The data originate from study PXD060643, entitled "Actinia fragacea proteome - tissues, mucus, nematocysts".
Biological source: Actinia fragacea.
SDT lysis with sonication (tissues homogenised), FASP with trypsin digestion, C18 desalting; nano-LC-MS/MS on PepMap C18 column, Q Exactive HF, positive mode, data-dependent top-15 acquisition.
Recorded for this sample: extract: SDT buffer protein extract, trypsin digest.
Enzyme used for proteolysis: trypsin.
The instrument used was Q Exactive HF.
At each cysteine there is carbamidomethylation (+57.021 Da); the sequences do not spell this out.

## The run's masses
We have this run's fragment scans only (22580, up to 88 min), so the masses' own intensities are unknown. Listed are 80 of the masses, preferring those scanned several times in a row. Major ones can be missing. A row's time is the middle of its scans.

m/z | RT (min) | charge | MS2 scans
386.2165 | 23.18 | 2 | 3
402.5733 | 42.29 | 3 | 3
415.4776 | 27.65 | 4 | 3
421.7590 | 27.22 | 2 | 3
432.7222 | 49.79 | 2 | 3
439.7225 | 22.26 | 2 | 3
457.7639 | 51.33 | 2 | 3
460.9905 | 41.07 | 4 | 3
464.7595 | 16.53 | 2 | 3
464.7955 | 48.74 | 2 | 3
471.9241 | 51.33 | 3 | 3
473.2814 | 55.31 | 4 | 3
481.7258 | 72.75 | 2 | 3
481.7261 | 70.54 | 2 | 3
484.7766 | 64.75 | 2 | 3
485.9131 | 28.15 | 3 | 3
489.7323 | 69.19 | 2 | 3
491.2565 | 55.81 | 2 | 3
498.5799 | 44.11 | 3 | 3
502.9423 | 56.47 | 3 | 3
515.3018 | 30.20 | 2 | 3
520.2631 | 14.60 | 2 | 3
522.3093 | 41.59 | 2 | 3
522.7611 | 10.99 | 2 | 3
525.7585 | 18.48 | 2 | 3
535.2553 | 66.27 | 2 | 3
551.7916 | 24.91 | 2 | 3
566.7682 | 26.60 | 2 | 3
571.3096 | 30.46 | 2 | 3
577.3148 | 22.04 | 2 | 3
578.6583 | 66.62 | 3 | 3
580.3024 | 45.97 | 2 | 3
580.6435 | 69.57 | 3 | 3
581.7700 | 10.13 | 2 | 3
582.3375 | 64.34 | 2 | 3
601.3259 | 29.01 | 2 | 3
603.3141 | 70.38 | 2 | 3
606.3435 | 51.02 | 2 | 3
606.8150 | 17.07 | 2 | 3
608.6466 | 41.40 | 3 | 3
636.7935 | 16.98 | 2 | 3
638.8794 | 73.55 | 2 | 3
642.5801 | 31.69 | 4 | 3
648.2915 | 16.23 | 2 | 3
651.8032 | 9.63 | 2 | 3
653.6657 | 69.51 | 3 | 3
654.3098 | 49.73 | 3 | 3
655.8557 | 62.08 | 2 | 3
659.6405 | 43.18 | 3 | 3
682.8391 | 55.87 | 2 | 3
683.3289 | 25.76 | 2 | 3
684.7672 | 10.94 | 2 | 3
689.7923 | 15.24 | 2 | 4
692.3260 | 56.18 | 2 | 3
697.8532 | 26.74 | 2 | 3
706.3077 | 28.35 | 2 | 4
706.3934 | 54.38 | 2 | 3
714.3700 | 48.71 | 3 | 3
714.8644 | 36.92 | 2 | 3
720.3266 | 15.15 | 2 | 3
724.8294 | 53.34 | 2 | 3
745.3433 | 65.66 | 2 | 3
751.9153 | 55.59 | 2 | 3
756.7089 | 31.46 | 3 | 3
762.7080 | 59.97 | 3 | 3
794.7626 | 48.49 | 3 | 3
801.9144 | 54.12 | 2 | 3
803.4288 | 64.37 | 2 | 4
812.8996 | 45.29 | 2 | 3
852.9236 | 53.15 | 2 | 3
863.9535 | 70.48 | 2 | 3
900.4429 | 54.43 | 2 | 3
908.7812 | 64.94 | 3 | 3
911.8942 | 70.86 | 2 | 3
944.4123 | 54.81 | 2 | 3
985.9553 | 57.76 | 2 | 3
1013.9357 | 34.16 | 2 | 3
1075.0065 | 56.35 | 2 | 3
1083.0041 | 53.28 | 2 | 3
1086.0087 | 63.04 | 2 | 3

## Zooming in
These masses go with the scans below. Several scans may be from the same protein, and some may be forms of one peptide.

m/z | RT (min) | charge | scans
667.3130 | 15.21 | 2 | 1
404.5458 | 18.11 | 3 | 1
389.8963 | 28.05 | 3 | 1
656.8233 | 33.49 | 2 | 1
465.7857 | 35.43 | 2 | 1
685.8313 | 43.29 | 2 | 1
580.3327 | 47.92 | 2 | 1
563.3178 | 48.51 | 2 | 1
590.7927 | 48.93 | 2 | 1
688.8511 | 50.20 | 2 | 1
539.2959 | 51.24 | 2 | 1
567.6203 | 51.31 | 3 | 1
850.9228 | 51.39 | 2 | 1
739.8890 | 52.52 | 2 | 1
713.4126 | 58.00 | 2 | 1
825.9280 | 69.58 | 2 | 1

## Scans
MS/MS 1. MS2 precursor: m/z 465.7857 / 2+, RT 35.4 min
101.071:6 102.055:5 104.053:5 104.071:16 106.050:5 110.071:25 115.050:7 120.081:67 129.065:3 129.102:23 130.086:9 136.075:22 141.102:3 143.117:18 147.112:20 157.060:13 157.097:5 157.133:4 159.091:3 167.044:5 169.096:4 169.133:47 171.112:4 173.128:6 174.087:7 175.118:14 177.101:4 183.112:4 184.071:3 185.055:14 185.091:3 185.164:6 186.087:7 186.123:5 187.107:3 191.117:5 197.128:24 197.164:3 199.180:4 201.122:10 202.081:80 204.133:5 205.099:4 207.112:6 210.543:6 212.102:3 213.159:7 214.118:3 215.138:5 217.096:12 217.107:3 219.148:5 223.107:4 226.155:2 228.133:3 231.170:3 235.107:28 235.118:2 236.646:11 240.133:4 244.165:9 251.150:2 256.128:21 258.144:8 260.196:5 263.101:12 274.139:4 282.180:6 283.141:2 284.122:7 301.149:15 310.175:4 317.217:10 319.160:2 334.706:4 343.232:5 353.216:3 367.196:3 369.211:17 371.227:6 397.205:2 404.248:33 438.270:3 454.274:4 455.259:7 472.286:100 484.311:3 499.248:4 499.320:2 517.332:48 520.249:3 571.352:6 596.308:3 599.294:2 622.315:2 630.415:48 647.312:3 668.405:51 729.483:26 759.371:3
Fragment annotation: 147.112 [y(1)+ +K]; 260.196 [y(2)+ +L]; 317.217 [y(3)+ +G]; 404.248 [y(4)+ +S]; 517.332 [y(5)+ +I]; 630.415 [y(6)+ +L]; 729.483 [y(7)+ +V]; 202.081 [b(2)+ +SN]; 301.149 [b(3)+ +V]; 129.102 [y(1)-H2O+]; 130.086 [y(1)-NH3+]; 499.320 [y(5)-H2O+]; 184.071 [b(2)-H2O+]; 185.055 [b(2)-NH3+]; 283.141 [b(3)-H2O+]; 284.122 [b(3)-NH3+]; 397.205 [b(4)-NH3+]; 174.087 [a(2)+]; 240.133 [int(ISG-H2O)]; 258.144 [int(ISG)]; 371.227 [int(LISG)]
Possible sequences:
  SNVLISGLK, probability 99%

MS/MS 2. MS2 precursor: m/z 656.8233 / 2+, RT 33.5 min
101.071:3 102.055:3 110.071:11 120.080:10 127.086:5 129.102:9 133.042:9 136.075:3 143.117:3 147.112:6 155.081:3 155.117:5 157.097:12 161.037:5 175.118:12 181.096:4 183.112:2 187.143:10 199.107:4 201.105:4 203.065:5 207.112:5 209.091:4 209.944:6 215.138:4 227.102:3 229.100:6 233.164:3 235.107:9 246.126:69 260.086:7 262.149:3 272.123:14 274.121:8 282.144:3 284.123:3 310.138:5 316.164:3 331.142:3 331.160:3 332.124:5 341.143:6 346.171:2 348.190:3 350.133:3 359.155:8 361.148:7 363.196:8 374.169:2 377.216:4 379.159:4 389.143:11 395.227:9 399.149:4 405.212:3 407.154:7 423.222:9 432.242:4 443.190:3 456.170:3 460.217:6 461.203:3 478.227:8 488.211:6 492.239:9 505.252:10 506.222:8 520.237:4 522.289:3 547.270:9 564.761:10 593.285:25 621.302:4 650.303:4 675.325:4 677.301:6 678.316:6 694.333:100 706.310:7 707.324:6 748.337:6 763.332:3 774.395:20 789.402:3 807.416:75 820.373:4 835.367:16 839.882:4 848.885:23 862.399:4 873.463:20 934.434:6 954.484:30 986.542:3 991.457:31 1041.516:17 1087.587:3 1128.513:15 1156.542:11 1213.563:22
Fragment annotation: 175.118 [y(1)+ +R]; 262.149 [y(2)+ +S]; 363.196 [y(3)+ +T]; 492.239 [y(4)+ +E]; 593.285 [y(5)+ +T]; 694.333 [y(6)+ +T]; 807.416 [y(7)+ +I]; 954.484 [y(8)+ +F]; 1041.516 [y(9)+ +S]; 1156.542 [y(10)+ +D]; 1213.563 [y(11)+ +G]; 157.097 [b(2)+ +VG]; 272.123 [b(3)+ +D]; 359.155 [b(4)+ +S]; 506.222 [b(5)+ +F]; 346.171 [y(3)-NH3+]; 677.301 [y(6)-NH3+]; 789.402 [y(7)-H2O+]; 341.143 [b(4)-H2O+]; 488.211 [b(5)-H2O+]; 129.102 [a(2)+]; 331.160 [a(4)+]; 478.227 [a(5)+]; 187.143 [int(IT-CO)]; 203.065 [int(DS)]; 207.112 [int(SF-CO)]; 215.138 [int(IT)]; 235.107 [int(SF)]; 260.086 [int(GDS)]; 332.124 [int(DSF-H2O)]; 348.190 [int(SFI)]; 350.133 [int(DSF)]; 407.154 [int(GDSF)]; 102.055 [imm(E)]; 120.080 [imm(F)]
Possible sequences:
  VGDSFITTETSR, probability 99%

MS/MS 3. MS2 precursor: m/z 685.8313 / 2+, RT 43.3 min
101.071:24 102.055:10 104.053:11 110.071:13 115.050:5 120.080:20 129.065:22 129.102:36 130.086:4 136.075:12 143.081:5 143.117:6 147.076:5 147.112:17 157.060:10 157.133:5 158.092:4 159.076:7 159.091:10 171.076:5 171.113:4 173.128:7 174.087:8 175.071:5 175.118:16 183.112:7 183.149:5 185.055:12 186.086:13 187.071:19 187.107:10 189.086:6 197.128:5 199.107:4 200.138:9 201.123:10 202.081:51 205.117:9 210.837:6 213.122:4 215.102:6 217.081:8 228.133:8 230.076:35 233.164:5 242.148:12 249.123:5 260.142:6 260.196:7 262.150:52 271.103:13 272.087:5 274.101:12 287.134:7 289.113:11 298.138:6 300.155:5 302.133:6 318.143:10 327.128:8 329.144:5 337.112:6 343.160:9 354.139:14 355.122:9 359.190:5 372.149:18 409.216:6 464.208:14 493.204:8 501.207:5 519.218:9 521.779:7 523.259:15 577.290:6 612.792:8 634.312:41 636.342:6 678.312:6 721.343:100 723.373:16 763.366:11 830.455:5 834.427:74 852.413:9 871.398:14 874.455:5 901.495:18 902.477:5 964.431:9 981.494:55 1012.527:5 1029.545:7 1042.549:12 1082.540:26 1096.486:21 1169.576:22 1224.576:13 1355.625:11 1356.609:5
Fragment annotation: 175.118 [y(1)+ +R]; 262.150 [y(2)+ +S]; 464.208 [y(4)+ +SD]; 577.290 [y(5)+ +L]; 634.312 [y(6)+ +G]; 721.343 [y(7)+ +S]; 834.427 [y(8)+ +L]; 981.494 [y(9)+ +F]; 1082.540 [y(10)+ +T]; 1169.576 [y(11)+ +S]; 202.081 [b(2)+ +SN]; 289.113 [b(3)+ +S]; 158.092 [y(1)-NH3+]; 185.055 [b(2)-NH3+]; 271.103 [b(3)-H2O+]; 272.087 [b(3)-NH3+]; 372.149 [b(4)-H2O+]; 519.218 [b(5)-H2O+]; 174.087 [a(2)+]; 143.117 [int(GL-CO)]; 171.076 [int(ST-H2O)]; 171.113 [int(GL)]; 173.128 [int(LS-CO)]; 183.112 [int(LS-H2O)]; 189.086 [int(ST)]; 201.123 [int(LS)]; 249.123 [int(TF)]; 120.080 [imm(F)]
Possible sequences:
  SNSTFLSGLSDSR, probability 99%

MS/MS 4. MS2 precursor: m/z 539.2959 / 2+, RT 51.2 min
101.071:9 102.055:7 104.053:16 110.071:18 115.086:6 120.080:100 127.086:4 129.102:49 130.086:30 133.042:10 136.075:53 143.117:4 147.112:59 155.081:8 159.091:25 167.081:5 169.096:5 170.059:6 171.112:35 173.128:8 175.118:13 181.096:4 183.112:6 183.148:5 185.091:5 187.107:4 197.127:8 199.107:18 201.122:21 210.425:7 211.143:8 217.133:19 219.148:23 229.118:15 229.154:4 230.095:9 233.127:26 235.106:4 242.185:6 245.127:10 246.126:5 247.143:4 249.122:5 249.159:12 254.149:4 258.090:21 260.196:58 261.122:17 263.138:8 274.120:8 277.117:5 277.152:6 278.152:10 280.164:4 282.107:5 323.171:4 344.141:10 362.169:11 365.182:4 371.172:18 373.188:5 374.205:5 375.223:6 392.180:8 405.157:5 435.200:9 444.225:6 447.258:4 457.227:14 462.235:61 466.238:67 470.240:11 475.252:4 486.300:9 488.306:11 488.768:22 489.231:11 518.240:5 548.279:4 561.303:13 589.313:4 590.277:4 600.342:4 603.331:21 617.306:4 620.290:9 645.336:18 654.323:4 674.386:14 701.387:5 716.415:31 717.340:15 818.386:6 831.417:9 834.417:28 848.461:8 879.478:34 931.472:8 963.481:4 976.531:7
Fragment annotation: 147.112 [y(1)+ +K]; 260.196 [y(2)+ +I]; 375.223 [y(3)+ +D]; 488.306 [y(4)+ +L]; 603.331 [y(5)+ +D]; 716.415 [y(6)+ +L]; 879.478 [y(7)+ +Y]; 976.531 [y(8)+ +P]; 488.768 [y(8)++]; 199.107 [b(2)+ +TP]; 362.169 [b(3)+ +Y]; 475.252 [b(4)+ +L]; 590.277 [b(5)+ +D]; 818.386 [b(7)+ +LD]; 931.472 [b(8)+ +I]; 129.102 [y(1)-H2O+]; 130.086 [y(1)-NH3+]; 242.185 [y(2)-H2O+]; 181.096 [b(2)-H2O+]; 171.112 [a(2)+]; 447.258 [a(4)+]; 344.141 [int(DLD)]; 374.205 [int(PYL)]; 392.180 [int(YLD)]; 457.227 [int(LDLD)]; 489.231 [int(PYLD)]; 717.340 [int(PYLDLD)]; 136.075 [imm(Y)]
Possible sequences:
  TPYLDLDIK, probability 99%

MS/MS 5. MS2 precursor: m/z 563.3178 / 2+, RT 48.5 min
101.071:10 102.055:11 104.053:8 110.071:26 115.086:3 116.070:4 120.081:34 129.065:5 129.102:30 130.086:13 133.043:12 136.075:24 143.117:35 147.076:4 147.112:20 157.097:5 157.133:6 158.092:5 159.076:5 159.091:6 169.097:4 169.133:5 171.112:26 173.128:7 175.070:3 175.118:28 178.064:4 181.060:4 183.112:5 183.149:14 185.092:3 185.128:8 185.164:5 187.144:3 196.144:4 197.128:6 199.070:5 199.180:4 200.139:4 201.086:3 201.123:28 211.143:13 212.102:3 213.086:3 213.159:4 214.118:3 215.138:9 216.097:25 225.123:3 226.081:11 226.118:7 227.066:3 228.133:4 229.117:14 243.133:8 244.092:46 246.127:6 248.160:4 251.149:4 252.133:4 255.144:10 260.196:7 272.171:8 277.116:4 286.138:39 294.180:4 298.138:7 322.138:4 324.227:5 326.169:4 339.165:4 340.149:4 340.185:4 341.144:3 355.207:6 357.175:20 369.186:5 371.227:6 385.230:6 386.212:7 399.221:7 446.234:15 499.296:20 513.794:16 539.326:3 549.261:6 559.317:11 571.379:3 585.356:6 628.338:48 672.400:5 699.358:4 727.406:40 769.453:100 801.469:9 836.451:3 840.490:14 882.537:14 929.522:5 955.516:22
Fragment annotation: 175.118 [y(1)+ +R]; 272.171 [y(2)+ +P]; 386.212 [y(3)+ +N]; 499.296 [y(4)+ +I]; 628.338 [y(5)+ +E]; 727.406 [y(6)+ +V]; 840.490 [y(7)+ +L]; 955.516 [y(8)+ +D]; 171.112 [b(2)+ +GL]; 286.138 [b(3)+ +D]; 399.221 [b(4)+ +L]; 158.092 [y(1)-NH3+]; 255.144 [y(2)-NH3+]; 369.186 [y(3)-NH3+]; 836.451 [b(8)-H2O+]; 143.117 [a(2)+]; 371.227 [a(4)+]; 339.165 [int(EIN-H2O)]; 357.175 [int(EIN)]; 102.055 [imm(E)]
Possible sequences:
  GLDLVEINPR, probability 99%

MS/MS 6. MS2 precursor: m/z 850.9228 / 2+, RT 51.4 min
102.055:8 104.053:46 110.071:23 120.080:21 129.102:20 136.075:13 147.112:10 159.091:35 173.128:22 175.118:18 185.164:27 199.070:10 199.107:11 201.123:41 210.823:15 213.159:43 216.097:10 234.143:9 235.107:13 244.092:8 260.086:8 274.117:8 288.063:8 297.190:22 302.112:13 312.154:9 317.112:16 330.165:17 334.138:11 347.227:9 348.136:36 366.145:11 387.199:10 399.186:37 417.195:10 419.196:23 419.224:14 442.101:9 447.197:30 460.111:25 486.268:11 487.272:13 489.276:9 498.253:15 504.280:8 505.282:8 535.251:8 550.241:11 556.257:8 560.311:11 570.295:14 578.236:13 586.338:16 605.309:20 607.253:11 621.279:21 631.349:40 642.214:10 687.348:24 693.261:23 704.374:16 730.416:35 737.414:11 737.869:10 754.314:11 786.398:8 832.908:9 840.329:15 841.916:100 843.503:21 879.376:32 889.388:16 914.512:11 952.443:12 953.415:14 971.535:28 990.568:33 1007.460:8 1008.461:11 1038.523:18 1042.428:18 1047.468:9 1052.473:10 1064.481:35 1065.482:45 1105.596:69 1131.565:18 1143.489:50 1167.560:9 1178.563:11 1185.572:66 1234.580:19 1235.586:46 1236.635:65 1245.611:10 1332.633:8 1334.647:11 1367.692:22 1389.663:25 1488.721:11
Fragment annotation: 175.118 [y(1)+ +R]; 489.276 [y(4)+ +SNL]; 560.311 [y(5)+ +A]; 631.349 [y(6)+ +A]; 730.416 [y(7)+ +V]; 843.503 [y(8)+ +L]; 990.568 [y(9)+ +F]; 1105.596 [y(10)+ +D]; 1236.635 [y(11)+ +M]; 687.348 [y(12)++ +H]; 737.869 [y(13)++ +T]; 786.398 [y(14)++ +P]; 487.272 [y(9)-NH3++]; 447.197 [b(4)-H2O+]; 578.236 [b(5)-H2O+]; 693.261 [b(6)-H2O+]; 840.329 [b(7)-H2O+]; 953.415 [b(8)-H2O+]; 1052.473 [b(9)-H2O+]; 102.055 [a(1)+]; 199.107 [a(2)+]; 841.916 [precursor-H2O++]; 104.053 [imm(M)]; 110.071 [imm(H)]; 120.080 [imm(F)]
Possible sequences:
  EPTHMDFLVAASNLR, probability 99%

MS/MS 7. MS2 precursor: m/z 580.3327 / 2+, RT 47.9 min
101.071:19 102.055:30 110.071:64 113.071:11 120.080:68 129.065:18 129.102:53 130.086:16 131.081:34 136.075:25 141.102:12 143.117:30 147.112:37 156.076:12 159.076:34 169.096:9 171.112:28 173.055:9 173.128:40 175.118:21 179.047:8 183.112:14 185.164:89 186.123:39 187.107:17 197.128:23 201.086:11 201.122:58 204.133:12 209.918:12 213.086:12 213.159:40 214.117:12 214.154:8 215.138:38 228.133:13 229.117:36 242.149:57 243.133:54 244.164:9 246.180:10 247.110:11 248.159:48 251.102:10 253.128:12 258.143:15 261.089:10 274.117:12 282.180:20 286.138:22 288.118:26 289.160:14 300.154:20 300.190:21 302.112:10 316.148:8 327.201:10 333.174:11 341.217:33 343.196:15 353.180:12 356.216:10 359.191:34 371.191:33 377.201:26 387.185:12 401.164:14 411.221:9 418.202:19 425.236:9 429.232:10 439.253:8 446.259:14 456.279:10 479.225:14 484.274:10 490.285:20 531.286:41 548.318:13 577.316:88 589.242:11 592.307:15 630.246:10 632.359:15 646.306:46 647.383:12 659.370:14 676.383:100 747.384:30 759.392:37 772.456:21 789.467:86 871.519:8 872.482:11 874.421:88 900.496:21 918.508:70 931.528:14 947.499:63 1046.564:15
Fragment annotation: 147.112 [y(1)+ +K]; 248.159 [y(2)+ +T]; 377.201 [y(3)+ +E]; 490.285 [y(4)+ +I]; 577.316 [y(5)+ +S]; 289.160 [y(5)++]; 676.383 [y(6)+ +V]; 789.467 [y(7)+ +L]; 918.508 [y(8)+ +E]; 129.065 [b(2)+ +AG]; 242.149 [b(3)+ +L]; 371.191 [b(4)+ +E]; 484.274 [b(5)+ +L]; 129.102 [y(1)-H2O+]; 130.086 [y(1)-NH3+]; 359.191 [y(3)-H2O+]; 900.496 [y(8)-H2O+]; 353.180 [b(4)-H2O+]; 101.071 [a(2)+]; 214.154 [a(3)+]; 343.196 [a(4)+]; 456.279 [a(5)+]; 282.180 [int(LVS-H2O)]; 300.154 [int(GLE)]; 300.190 [int(LVS)]; 356.216 [int(LEL)]; 429.232 [int(ELVS)]; 102.055 [imm(E)]
Possible sequences:
  AGLELVSIETK, probability 99%

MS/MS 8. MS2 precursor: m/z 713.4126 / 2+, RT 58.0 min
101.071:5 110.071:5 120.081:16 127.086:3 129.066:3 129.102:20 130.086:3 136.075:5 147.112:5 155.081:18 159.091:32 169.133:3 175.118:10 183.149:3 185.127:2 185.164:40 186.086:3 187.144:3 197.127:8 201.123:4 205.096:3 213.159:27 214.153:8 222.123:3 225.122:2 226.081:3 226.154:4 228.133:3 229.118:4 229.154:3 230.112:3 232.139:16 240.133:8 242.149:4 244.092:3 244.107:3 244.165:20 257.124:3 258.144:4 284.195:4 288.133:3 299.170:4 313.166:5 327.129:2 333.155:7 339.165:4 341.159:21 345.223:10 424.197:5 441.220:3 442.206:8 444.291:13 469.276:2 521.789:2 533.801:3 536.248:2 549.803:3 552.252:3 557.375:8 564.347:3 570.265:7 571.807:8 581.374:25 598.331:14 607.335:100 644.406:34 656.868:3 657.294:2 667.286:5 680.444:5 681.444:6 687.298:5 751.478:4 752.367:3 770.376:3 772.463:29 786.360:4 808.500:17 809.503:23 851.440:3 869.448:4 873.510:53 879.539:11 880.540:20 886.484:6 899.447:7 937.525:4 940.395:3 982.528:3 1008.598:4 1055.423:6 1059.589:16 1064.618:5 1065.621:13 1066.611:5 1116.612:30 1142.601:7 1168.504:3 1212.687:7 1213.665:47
Fragment annotation: 175.118 [y(1)+ +R]; 232.139 [y(2)+ +G]; 345.223 [y(3)+ +I]; 444.291 [y(4)+ +V]; 557.375 [y(5)+ +I]; 644.406 [y(6)+ +S]; 772.463 [y(7)+ +Q]; 873.510 [y(8)+ +T]; 1059.589 [y(9)+ +W]; 1116.612 [y(10)+ +G]; 1213.665 [y(11)+ +P]; 607.335 [y(11)++]; 656.868 [y(12)++ +V]; 213.159 [b(2)+ +IV]; 869.448 [b(8)+]; 982.528 [b(9)+ +I]; 521.789 [y(9)-NH3++]; 549.803 [y(10)-H2O++]; 598.331 [y(11)-H2O++]; 851.440 [b(8)-H2O+]; 185.164 [a(2)+]; 127.086 [int(PG-CO)]; 155.081 [int(PG)]; 169.133 [int(VP-CO)]; 197.127 [int(VP)]; 201.123 [int(SI)]; 230.112 [int(TQ)]; 244.107 [int(GW)]; 288.133 [int(WT)]; 341.159 [int(PGW)]; 442.206 [int(PGWT)]; 570.265 [int(PGWTQ)]; 657.294 [int(PGWTQS)]; 101.071 [imm(Q)]; 159.091 [imm(W)]
Possible sequences:
  IVPGWTQSIVIGR, probability 99%
Probable second peptide in the scan: VLFGQAGAVPPLVR (2+, m/z 712.42): 581.374 [y(5)+]; 680.444 [y(6)+]; 751.478 [y(7)+]; 808.500 [y(8)+]; 879.539 [y(9)+]; 1064.618 [y(11)+]

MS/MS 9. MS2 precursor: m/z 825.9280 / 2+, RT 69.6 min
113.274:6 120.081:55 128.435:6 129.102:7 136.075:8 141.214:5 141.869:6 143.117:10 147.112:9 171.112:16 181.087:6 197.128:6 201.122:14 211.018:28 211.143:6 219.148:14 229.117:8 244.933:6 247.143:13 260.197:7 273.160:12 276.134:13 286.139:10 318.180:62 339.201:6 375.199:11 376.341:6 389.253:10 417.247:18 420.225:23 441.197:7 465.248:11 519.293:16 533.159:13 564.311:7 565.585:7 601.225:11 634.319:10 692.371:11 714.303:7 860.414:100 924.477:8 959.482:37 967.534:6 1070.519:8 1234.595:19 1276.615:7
Fragment annotation: 147.112 [y(1)+ +K]; 260.197 [y(2)+ +I]; 420.225 [y(3)+ +C]; 519.293 [y(4)+ +V]; 634.319 [y(5)+ +D]; 860.414 [y(7)+ +PE]; 959.482 [y(8)+ +V]; 1234.595 [y(10)+ +FQ]; 171.112 [b(2)+ +AV]; 318.180 [b(3)+ +F]; 417.247 [b(4)+ +V]; 564.311 [b(5)+ +F]; 692.371 [b(6)+ +Q]; 129.102 [y(1)-H2O+]; 1070.519 [y(9)-NH3+]; 143.117 [a(2)+]; 389.253 [a(4)+]; 197.128 [int(VP)]; 219.148 [int(VF-CO)]; 247.143 [int(VF)]; 276.134 [int(FQ)]; 375.199 [int(VFQ)]; 441.197 [int(VPED)]; 601.225 [int(PEDVC)]; 714.303 [int(PEDVCI)]; 120.081 [imm(F)]
Possible sequences:
  AVFVFQVPEDVCIK, probability 99%

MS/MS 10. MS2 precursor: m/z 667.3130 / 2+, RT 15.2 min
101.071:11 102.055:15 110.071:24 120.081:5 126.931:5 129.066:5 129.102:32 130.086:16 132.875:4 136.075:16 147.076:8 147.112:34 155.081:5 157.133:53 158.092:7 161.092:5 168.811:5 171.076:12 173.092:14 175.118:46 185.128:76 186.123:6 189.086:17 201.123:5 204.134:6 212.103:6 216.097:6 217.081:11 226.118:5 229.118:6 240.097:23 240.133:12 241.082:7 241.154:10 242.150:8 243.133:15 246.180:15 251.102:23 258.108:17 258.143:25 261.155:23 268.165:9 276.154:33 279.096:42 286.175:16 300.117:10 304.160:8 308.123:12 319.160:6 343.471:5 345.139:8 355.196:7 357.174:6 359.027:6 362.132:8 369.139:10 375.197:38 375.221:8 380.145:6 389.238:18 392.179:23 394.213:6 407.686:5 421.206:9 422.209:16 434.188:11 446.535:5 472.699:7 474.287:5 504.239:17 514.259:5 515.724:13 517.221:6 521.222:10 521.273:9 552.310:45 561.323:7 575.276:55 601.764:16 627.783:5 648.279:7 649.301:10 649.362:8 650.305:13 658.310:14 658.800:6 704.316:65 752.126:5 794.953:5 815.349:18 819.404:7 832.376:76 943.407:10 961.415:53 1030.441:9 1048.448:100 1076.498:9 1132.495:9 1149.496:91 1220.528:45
Fragment annotation: 175.118 [y(1)+ +R]; 304.160 [y(2)+ +E]; 375.197 [y(3)+ +A]; 504.239 [y(4)+ +E]; 575.276 [y(5)+ +A]; 704.316 [y(6)+ +E]; 832.376 [y(7)+ +Q]; 961.415 [y(8)+ +E]; 1048.448 [y(9)+ +S]; 1149.496 [y(10)+ +T]; 1220.528 [y(11)+ +A]; 185.128 [b(2)+ +IA]; 286.175 [b(3)+ +T]; 158.092 [y(1)-NH3+]; 815.349 [y(7)-NH3+]; 407.686 [y(7)-H2O++]; 943.407 [y(8)-H2O+]; 472.699 [y(8)-NH3++]; 1030.441 [y(9)-H2O+]; 515.724 [y(9)-H2O++]; 601.764 [y(11)-H2O++]; 268.165 [b(3)-H2O+]; 355.196 [b(4)-H2O+]; 157.133 [a(2)+]; 658.310 [precursor-H2O++]; 658.800 [precursor-NH3++]; 155.081 [int(AT-H2O)]; 161.092 [int(TS-CO)]; 171.076 [int(TS-H2O)]; 173.092 [int(AT)]; 189.086 [int(TS)]; 217.081 [int(SE)]; 240.097 [int(EQ-H2O)]; 258.108 [int(EQ)]; 345.139 [int(SEQ)]; 101.071 [imm(Q)]; 102.055 [imm(E)]
Possible sequences:
  IATSEQEAEAER, probability 99%

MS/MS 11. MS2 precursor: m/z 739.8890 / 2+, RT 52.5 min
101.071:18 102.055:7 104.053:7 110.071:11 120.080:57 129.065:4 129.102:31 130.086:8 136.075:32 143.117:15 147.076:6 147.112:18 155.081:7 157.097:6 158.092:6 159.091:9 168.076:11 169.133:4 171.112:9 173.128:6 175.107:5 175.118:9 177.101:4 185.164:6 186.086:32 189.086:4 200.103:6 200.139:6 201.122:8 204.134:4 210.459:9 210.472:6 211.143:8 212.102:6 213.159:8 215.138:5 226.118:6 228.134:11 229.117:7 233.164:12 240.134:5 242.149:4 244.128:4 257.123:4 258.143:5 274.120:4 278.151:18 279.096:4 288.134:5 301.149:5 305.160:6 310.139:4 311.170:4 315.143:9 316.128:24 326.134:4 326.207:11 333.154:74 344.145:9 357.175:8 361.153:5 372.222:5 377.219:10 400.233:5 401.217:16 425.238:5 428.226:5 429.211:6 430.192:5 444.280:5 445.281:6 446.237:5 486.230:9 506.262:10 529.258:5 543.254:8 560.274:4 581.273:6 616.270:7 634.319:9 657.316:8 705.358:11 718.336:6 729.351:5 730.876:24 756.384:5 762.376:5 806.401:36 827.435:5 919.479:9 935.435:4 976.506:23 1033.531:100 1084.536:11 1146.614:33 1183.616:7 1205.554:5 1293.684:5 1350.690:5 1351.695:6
Fragment annotation: 147.112 [y(1)+ +K]; 278.151 [y(2)+ +M]; 377.219 [y(3)+ +V]; 506.262 [y(4)+ +E]; 634.319 [y(5)+ +Q]; 705.358 [y(6)+ +A]; 806.401 [y(7)+ +T]; 919.479 [y(8)+ +I]; 976.506 [y(9)+ +G]; 1033.531 [y(10)+ +G]; 1146.614 [y(11)+ +I]; 1293.684 [y(12)+ +F]; 1350.690 [y(13)+ +G]; 186.086 [b(2)+ +QG]; 333.154 [b(3)+ +F]; 446.237 [b(4)+ +I]; 560.274 [b(6)+ +GG]; 129.102 [y(1)-H2O+]; 130.086 [y(1)-NH3+]; 168.076 [b(2)-H2O+]; 315.143 [b(3)-H2O+]; 316.128 [b(3)-NH3+]; 428.226 [b(4)-H2O+]; 429.211 [b(4)-NH3+]; 486.230 [b(5)-NH3+]; 543.254 [b(6)-NH3+]; 827.435 [b(9)-H2O+]; 1084.536 [b(11)-H2O+]; 1183.616 [b(12)-H2O+]; 101.071 [a(1)+]; 158.092 [a(2)+]; 305.160 [a(3)+]; 730.876 [precursor-H2O++]; 143.117 [int(IG-CO)]; 171.112 [int(IG)]; 200.103 [int(AQ)]; 201.122 [int(EV-CO)]; 215.138 [int(IT)]; 228.134 [int(IGG)]; 229.117 [int(EV)]; 301.149 [int(TAQ)]; 357.175 [int(QEV)]; 430.192 [int(TAQE)]; 102.055 [imm(E)]; 104.053 [imm(M)]; 120.080 [imm(F)]; 1351.695 [y(13)+ iso1]
Possible sequences:
  QGFIGGITAQEVMK, probability 99%

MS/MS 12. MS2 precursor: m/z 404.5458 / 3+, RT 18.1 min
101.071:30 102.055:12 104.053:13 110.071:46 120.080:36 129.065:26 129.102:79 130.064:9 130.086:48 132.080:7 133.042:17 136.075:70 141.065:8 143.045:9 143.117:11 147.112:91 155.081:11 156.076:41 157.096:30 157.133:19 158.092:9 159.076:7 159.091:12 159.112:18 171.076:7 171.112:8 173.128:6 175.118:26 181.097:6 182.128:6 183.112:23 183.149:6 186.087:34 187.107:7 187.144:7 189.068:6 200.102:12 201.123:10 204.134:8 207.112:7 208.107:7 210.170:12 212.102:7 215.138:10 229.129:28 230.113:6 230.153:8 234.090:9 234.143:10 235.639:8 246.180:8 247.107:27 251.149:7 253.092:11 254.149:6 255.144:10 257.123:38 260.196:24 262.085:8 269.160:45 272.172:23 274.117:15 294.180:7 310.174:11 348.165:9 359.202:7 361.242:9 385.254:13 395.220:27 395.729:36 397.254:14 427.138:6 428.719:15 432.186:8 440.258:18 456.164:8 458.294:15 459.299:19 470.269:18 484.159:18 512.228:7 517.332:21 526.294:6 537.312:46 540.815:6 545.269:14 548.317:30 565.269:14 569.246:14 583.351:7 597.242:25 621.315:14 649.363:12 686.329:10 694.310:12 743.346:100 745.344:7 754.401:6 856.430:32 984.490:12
Fragment annotation: 147.112 [y(1)+ +K]; 260.196 [y(2)+ +L]; 397.254 [y(3)+ +H]; 743.346 [y(6)+ +GCE]; 856.430 [y(7)+ +I]; 428.719 [y(7)++]; 984.490 [y(9)+ +GA]; 157.096 [b(2)+ +VG]; 526.294 [b(7)+]; 686.329 [b(8)+ +C]; 130.086 [y(1)-NH3+]; 129.102 [a(2)+]; 186.087 [int(GAG)]; 200.102 [int(AGA)]; 257.123 [int(GAGA)]; 427.138 [int(CEH)]; 484.159 [int(GCEH)]; 102.055 [imm(E)]; 110.071 [imm(H)]; 133.042 [imm(C(cam))]
Possible sequences:
  VGAGAIGCEHLK, probability 99%

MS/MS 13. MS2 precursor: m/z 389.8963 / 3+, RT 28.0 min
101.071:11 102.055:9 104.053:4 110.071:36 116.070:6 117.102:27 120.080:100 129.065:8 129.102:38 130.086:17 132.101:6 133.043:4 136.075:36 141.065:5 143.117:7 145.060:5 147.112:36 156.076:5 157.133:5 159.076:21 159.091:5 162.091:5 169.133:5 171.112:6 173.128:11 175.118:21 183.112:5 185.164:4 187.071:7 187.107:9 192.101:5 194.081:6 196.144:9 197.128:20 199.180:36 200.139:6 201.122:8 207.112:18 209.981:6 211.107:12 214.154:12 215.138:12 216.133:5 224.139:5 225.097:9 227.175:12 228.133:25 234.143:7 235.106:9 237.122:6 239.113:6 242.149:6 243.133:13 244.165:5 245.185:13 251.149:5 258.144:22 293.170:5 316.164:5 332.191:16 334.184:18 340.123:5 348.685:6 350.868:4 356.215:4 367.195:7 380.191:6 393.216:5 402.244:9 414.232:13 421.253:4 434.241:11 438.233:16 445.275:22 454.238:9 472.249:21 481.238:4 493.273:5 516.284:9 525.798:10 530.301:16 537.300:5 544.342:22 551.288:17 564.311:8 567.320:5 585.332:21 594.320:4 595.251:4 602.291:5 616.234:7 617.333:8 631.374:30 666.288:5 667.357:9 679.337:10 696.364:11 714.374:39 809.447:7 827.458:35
Fragment annotation: 147.112 [y(1)+ +K]; 234.143 [y(2)+ +S]; 472.249 [y(4)+ +HT]; 585.332 [y(5)+ +I]; 293.170 [y(5)++]; 714.374 [y(6)+ +E]; 827.458 [y(7)+ +L]; 414.232 [y(7)++]; 228.133 [b(2)+ +VQ]; 129.102 [y(1)-H2O+]; 130.086 [y(1)-NH3+]; 216.133 [y(2)-H2O+]; 159.091 [y(3)-H2O++]; 454.238 [y(4)-H2O+]; 567.320 [y(5)-H2O+]; 696.364 [y(6)-H2O+]; 348.685 [y(6)-H2O++]; 809.447 [y(7)-H2O+]; 525.798 [y(9)-H2O++]; 211.107 [b(2)-NH3+]; 200.139 [a(2)+]; 356.215 [int(ILE)]; 380.191 [int(EIH)]; 481.238 [int(EIHT)]; 493.273 [int(LEIH)]; 101.071 [imm(Q)]; 102.055 [imm(E)]; 110.071 [imm(H)]
Possible sequences:
  VQILEIHTSK, probability 99%

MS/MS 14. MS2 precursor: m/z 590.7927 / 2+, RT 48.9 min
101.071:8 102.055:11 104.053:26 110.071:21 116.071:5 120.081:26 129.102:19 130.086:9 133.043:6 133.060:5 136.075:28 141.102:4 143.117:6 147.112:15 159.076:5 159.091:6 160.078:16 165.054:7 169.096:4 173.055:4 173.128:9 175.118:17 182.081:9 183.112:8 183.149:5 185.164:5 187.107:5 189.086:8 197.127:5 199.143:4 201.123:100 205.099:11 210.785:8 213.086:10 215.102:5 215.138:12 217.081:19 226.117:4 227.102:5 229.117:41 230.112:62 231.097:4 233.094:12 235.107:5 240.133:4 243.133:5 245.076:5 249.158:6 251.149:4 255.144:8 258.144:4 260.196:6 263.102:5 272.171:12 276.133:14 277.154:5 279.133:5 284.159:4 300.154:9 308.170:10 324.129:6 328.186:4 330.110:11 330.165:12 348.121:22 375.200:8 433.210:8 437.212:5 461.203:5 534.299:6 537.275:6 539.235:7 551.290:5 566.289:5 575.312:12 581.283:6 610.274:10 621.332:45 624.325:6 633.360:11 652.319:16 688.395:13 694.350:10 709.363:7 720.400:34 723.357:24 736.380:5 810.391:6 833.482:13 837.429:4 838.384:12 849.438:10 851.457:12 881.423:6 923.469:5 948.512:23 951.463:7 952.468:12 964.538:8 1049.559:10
Fragment annotation: 133.060 [y(1)+ +N]; 230.112 [y(2)+ +P]; 537.275 [y(5)+ +HGL]; 810.391 [y(7)+ +CI]; 881.423 [y(8)+ +A]; 952.468 [y(9)+ +A]; 229.117 [b(2)+ +DL]; 300.154 [b(3)+ +A]; 838.384 [b(8)+]; 951.463 [b(9)+ +L]; 213.086 [y(2)-NH3+]; 201.123 [a(2)+]; 923.469 [a(9)+]; 308.170 [int(IHG)]; 110.071 [imm(H)]; 133.043 [imm(C(cam))]
Possible sequences:
  DLAACIHGLPN, probability 99%

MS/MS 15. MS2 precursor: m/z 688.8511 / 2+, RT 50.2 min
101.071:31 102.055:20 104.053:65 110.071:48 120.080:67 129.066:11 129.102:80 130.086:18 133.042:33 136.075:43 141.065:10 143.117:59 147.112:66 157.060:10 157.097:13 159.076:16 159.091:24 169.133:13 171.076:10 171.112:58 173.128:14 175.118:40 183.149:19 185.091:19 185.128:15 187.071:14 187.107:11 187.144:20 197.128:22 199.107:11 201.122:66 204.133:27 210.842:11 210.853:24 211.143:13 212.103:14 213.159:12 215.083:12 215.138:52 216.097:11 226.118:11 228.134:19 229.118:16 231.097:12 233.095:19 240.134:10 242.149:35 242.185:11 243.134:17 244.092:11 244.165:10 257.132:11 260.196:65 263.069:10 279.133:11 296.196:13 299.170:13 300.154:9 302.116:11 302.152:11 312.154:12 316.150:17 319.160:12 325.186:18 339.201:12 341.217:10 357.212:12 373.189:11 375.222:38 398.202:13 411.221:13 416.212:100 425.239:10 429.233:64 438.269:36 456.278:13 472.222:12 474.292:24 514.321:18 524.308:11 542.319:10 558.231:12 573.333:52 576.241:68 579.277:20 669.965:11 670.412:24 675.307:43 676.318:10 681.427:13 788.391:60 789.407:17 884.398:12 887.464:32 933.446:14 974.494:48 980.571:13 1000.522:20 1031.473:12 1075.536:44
Fragment annotation: 147.112 [y(1)+ +K]; 204.133 [y(2)+ +G]; 319.160 [y(3)+ +D]; 416.212 [y(4)+ +P]; 576.241 [y(5)+ +C]; 675.307 [y(6)+ +V]; 788.391 [y(7)+ +L]; 887.464 [y(8)+ +V]; 974.494 [y(9)+ +S]; 1075.536 [y(10)+ +T]; 171.112 [b(2)+ +GL]; 302.152 [b(3)+ +M]; 129.102 [y(1)-H2O+]; 130.086 [y(1)-NH3+]; 187.107 [y(2)-NH3+]; 398.202 [y(4)-H2O+]; 558.231 [y(5)-H2O+]; 472.222 [b(5)-H2O+]; 143.117 [a(2)+]; 373.189 [int(LVC)]; 104.053 [imm(M)]; 133.042 [imm(C(cam))]
Possible sequences:
  GLMTSVLVCPDGK, probability 99%

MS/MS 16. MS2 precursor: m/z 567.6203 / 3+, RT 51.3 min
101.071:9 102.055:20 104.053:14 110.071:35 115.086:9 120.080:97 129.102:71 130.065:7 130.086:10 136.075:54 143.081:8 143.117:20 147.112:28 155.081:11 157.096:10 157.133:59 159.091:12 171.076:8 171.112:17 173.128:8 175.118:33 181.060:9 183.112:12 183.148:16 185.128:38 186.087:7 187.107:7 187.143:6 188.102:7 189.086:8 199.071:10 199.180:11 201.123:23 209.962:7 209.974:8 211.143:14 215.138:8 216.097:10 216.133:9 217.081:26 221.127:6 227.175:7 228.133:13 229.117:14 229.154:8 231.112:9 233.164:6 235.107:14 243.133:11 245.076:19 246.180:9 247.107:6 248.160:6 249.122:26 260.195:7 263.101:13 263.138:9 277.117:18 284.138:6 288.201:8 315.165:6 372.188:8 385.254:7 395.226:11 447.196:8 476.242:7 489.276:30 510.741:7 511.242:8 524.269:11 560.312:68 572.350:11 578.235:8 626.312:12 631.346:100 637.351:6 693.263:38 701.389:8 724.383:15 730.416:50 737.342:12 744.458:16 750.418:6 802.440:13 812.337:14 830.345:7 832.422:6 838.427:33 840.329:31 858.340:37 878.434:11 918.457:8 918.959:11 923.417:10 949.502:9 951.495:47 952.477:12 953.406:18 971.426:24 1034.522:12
The same neutral mass as scan 6, at another charge and at about the same time. Shared peaks include that scan's y(1)+, y(4)+, y(5)+, y(6)+ and y(7)+.
Fragment annotation: 175.118 [y(1)+ +R]; 288.201 [y(2)+ +L]; 489.276 [y(4)+ +SN]; 560.312 [y(5)+ +A]; 631.346 [y(6)+ +A]; 730.416 [y(7)+ +V]; 858.340 [b(7)+]; 971.426 [b(8)+ +L]; 447.196 [b(4)-H2O+]; 578.235 [b(5)-H2O+]; 693.263 [b(6)-H2O+]; 840.329 [b(7)-H2O+]; 953.406 [b(8)-H2O+]; 102.055 [a(1)+]; 830.345 [a(7)+]; 315.165 [int(SNL)]; 104.053 [imm(M)]; 110.071 [imm(H)]; 120.080 [imm(F)]
Possible sequences:
  EPTHMDFLVAASNLR, probability 99%

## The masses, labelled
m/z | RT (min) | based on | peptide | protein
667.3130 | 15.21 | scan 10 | IATSEQEAEAER | E1 ubiquitin-activating enzyme (A0A6P8HP33)
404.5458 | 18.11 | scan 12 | VGAGAIGCEHLK | E1 ubiquitin-activating enzyme (A0A6P8HP33)
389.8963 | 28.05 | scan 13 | VQILEIHTSK | Vesicle-fusing ATPase (A0A6P8IX45)
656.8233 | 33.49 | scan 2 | VGDSFITTETSR | protein disulfide-isomerase (A0A6P8IV09)
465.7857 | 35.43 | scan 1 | SNVLISGLK | E1 ubiquitin-activating enzyme (A0A6P8HP33)
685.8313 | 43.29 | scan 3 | SNSTFLSGLSDSR | Probable S-adenosylmethionine-dependent methyltransferase At5g37990 (A0A6P8JE39)
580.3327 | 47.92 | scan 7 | AGLELVSIETK | Probable S-adenosylmethionine-dependent methyltransferase At5g37990 (A0A6P8JE39)
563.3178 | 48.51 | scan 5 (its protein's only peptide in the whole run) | GLDLVEINPR | Arginase (A0A6P8IYM1) (rests on one peptide)
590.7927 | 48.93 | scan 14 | DLAACIHGLPN | Isocitrate dehydrogenase [NADP] (A0A6P8IQ88)
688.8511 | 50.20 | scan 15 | GLMTSVLVCPDGK | Isocitrate dehydrogenase [NADP] (A0A6P8IQ88)
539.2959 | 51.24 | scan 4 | TPYLDLDIK | Isocitrate dehydrogenase [NADP] (A0A6P8IQ88)
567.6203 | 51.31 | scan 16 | EPTHMDFLVAASNLR | E1 ubiquitin-activating enzyme (A0A6P8HP33)
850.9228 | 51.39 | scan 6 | EPTHMDFLVAASNLR | E1 ubiquitin-activating enzyme (A0A6P8HP33)
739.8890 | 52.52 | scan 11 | QGFIGGITAQEVMK | E1 ubiquitin-activating enzyme (A0A6P8HP33)
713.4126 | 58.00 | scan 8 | IVPGWTQSIVIGR | Isocitrate dehydrogenase [NADP] (A0A6P8IQ88)
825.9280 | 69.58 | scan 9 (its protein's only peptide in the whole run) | AVFVFQVPEDVCIK | UMP-CMP kinase (A0A6P8I6Z7) (rests on one peptide)

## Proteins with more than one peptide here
- Scans 1, 6, 10, 11, 12 and 16: 5 peptides of E1 ubiquitin-activating enzyme (LOC116294644, A0A6P8HP33, Actinia tenebrosa). These scans cover residues 79-87, 402-415, 477-488, 761-775 and 810-821 of its 1063 residues.
- Scans 3 and 7: 2 peptides of Probable S-adenosylmethionine-dependent methyltransferase At5g37990 (LOC116308440, A0A6P8JE39, Actinia tenebrosa). These scans cover residues 282-292 and 324-336 of its 386 residues.
- Scans 4, 8, 14 and 15: 4 peptides of Isocitrate dehydrogenase [NADP] (LOC116303639, A0A6P8IQ88, Actinia tenebrosa). These scans cover residues 70-78, 158-170, 326-338 and 412-422 of its 448 residues.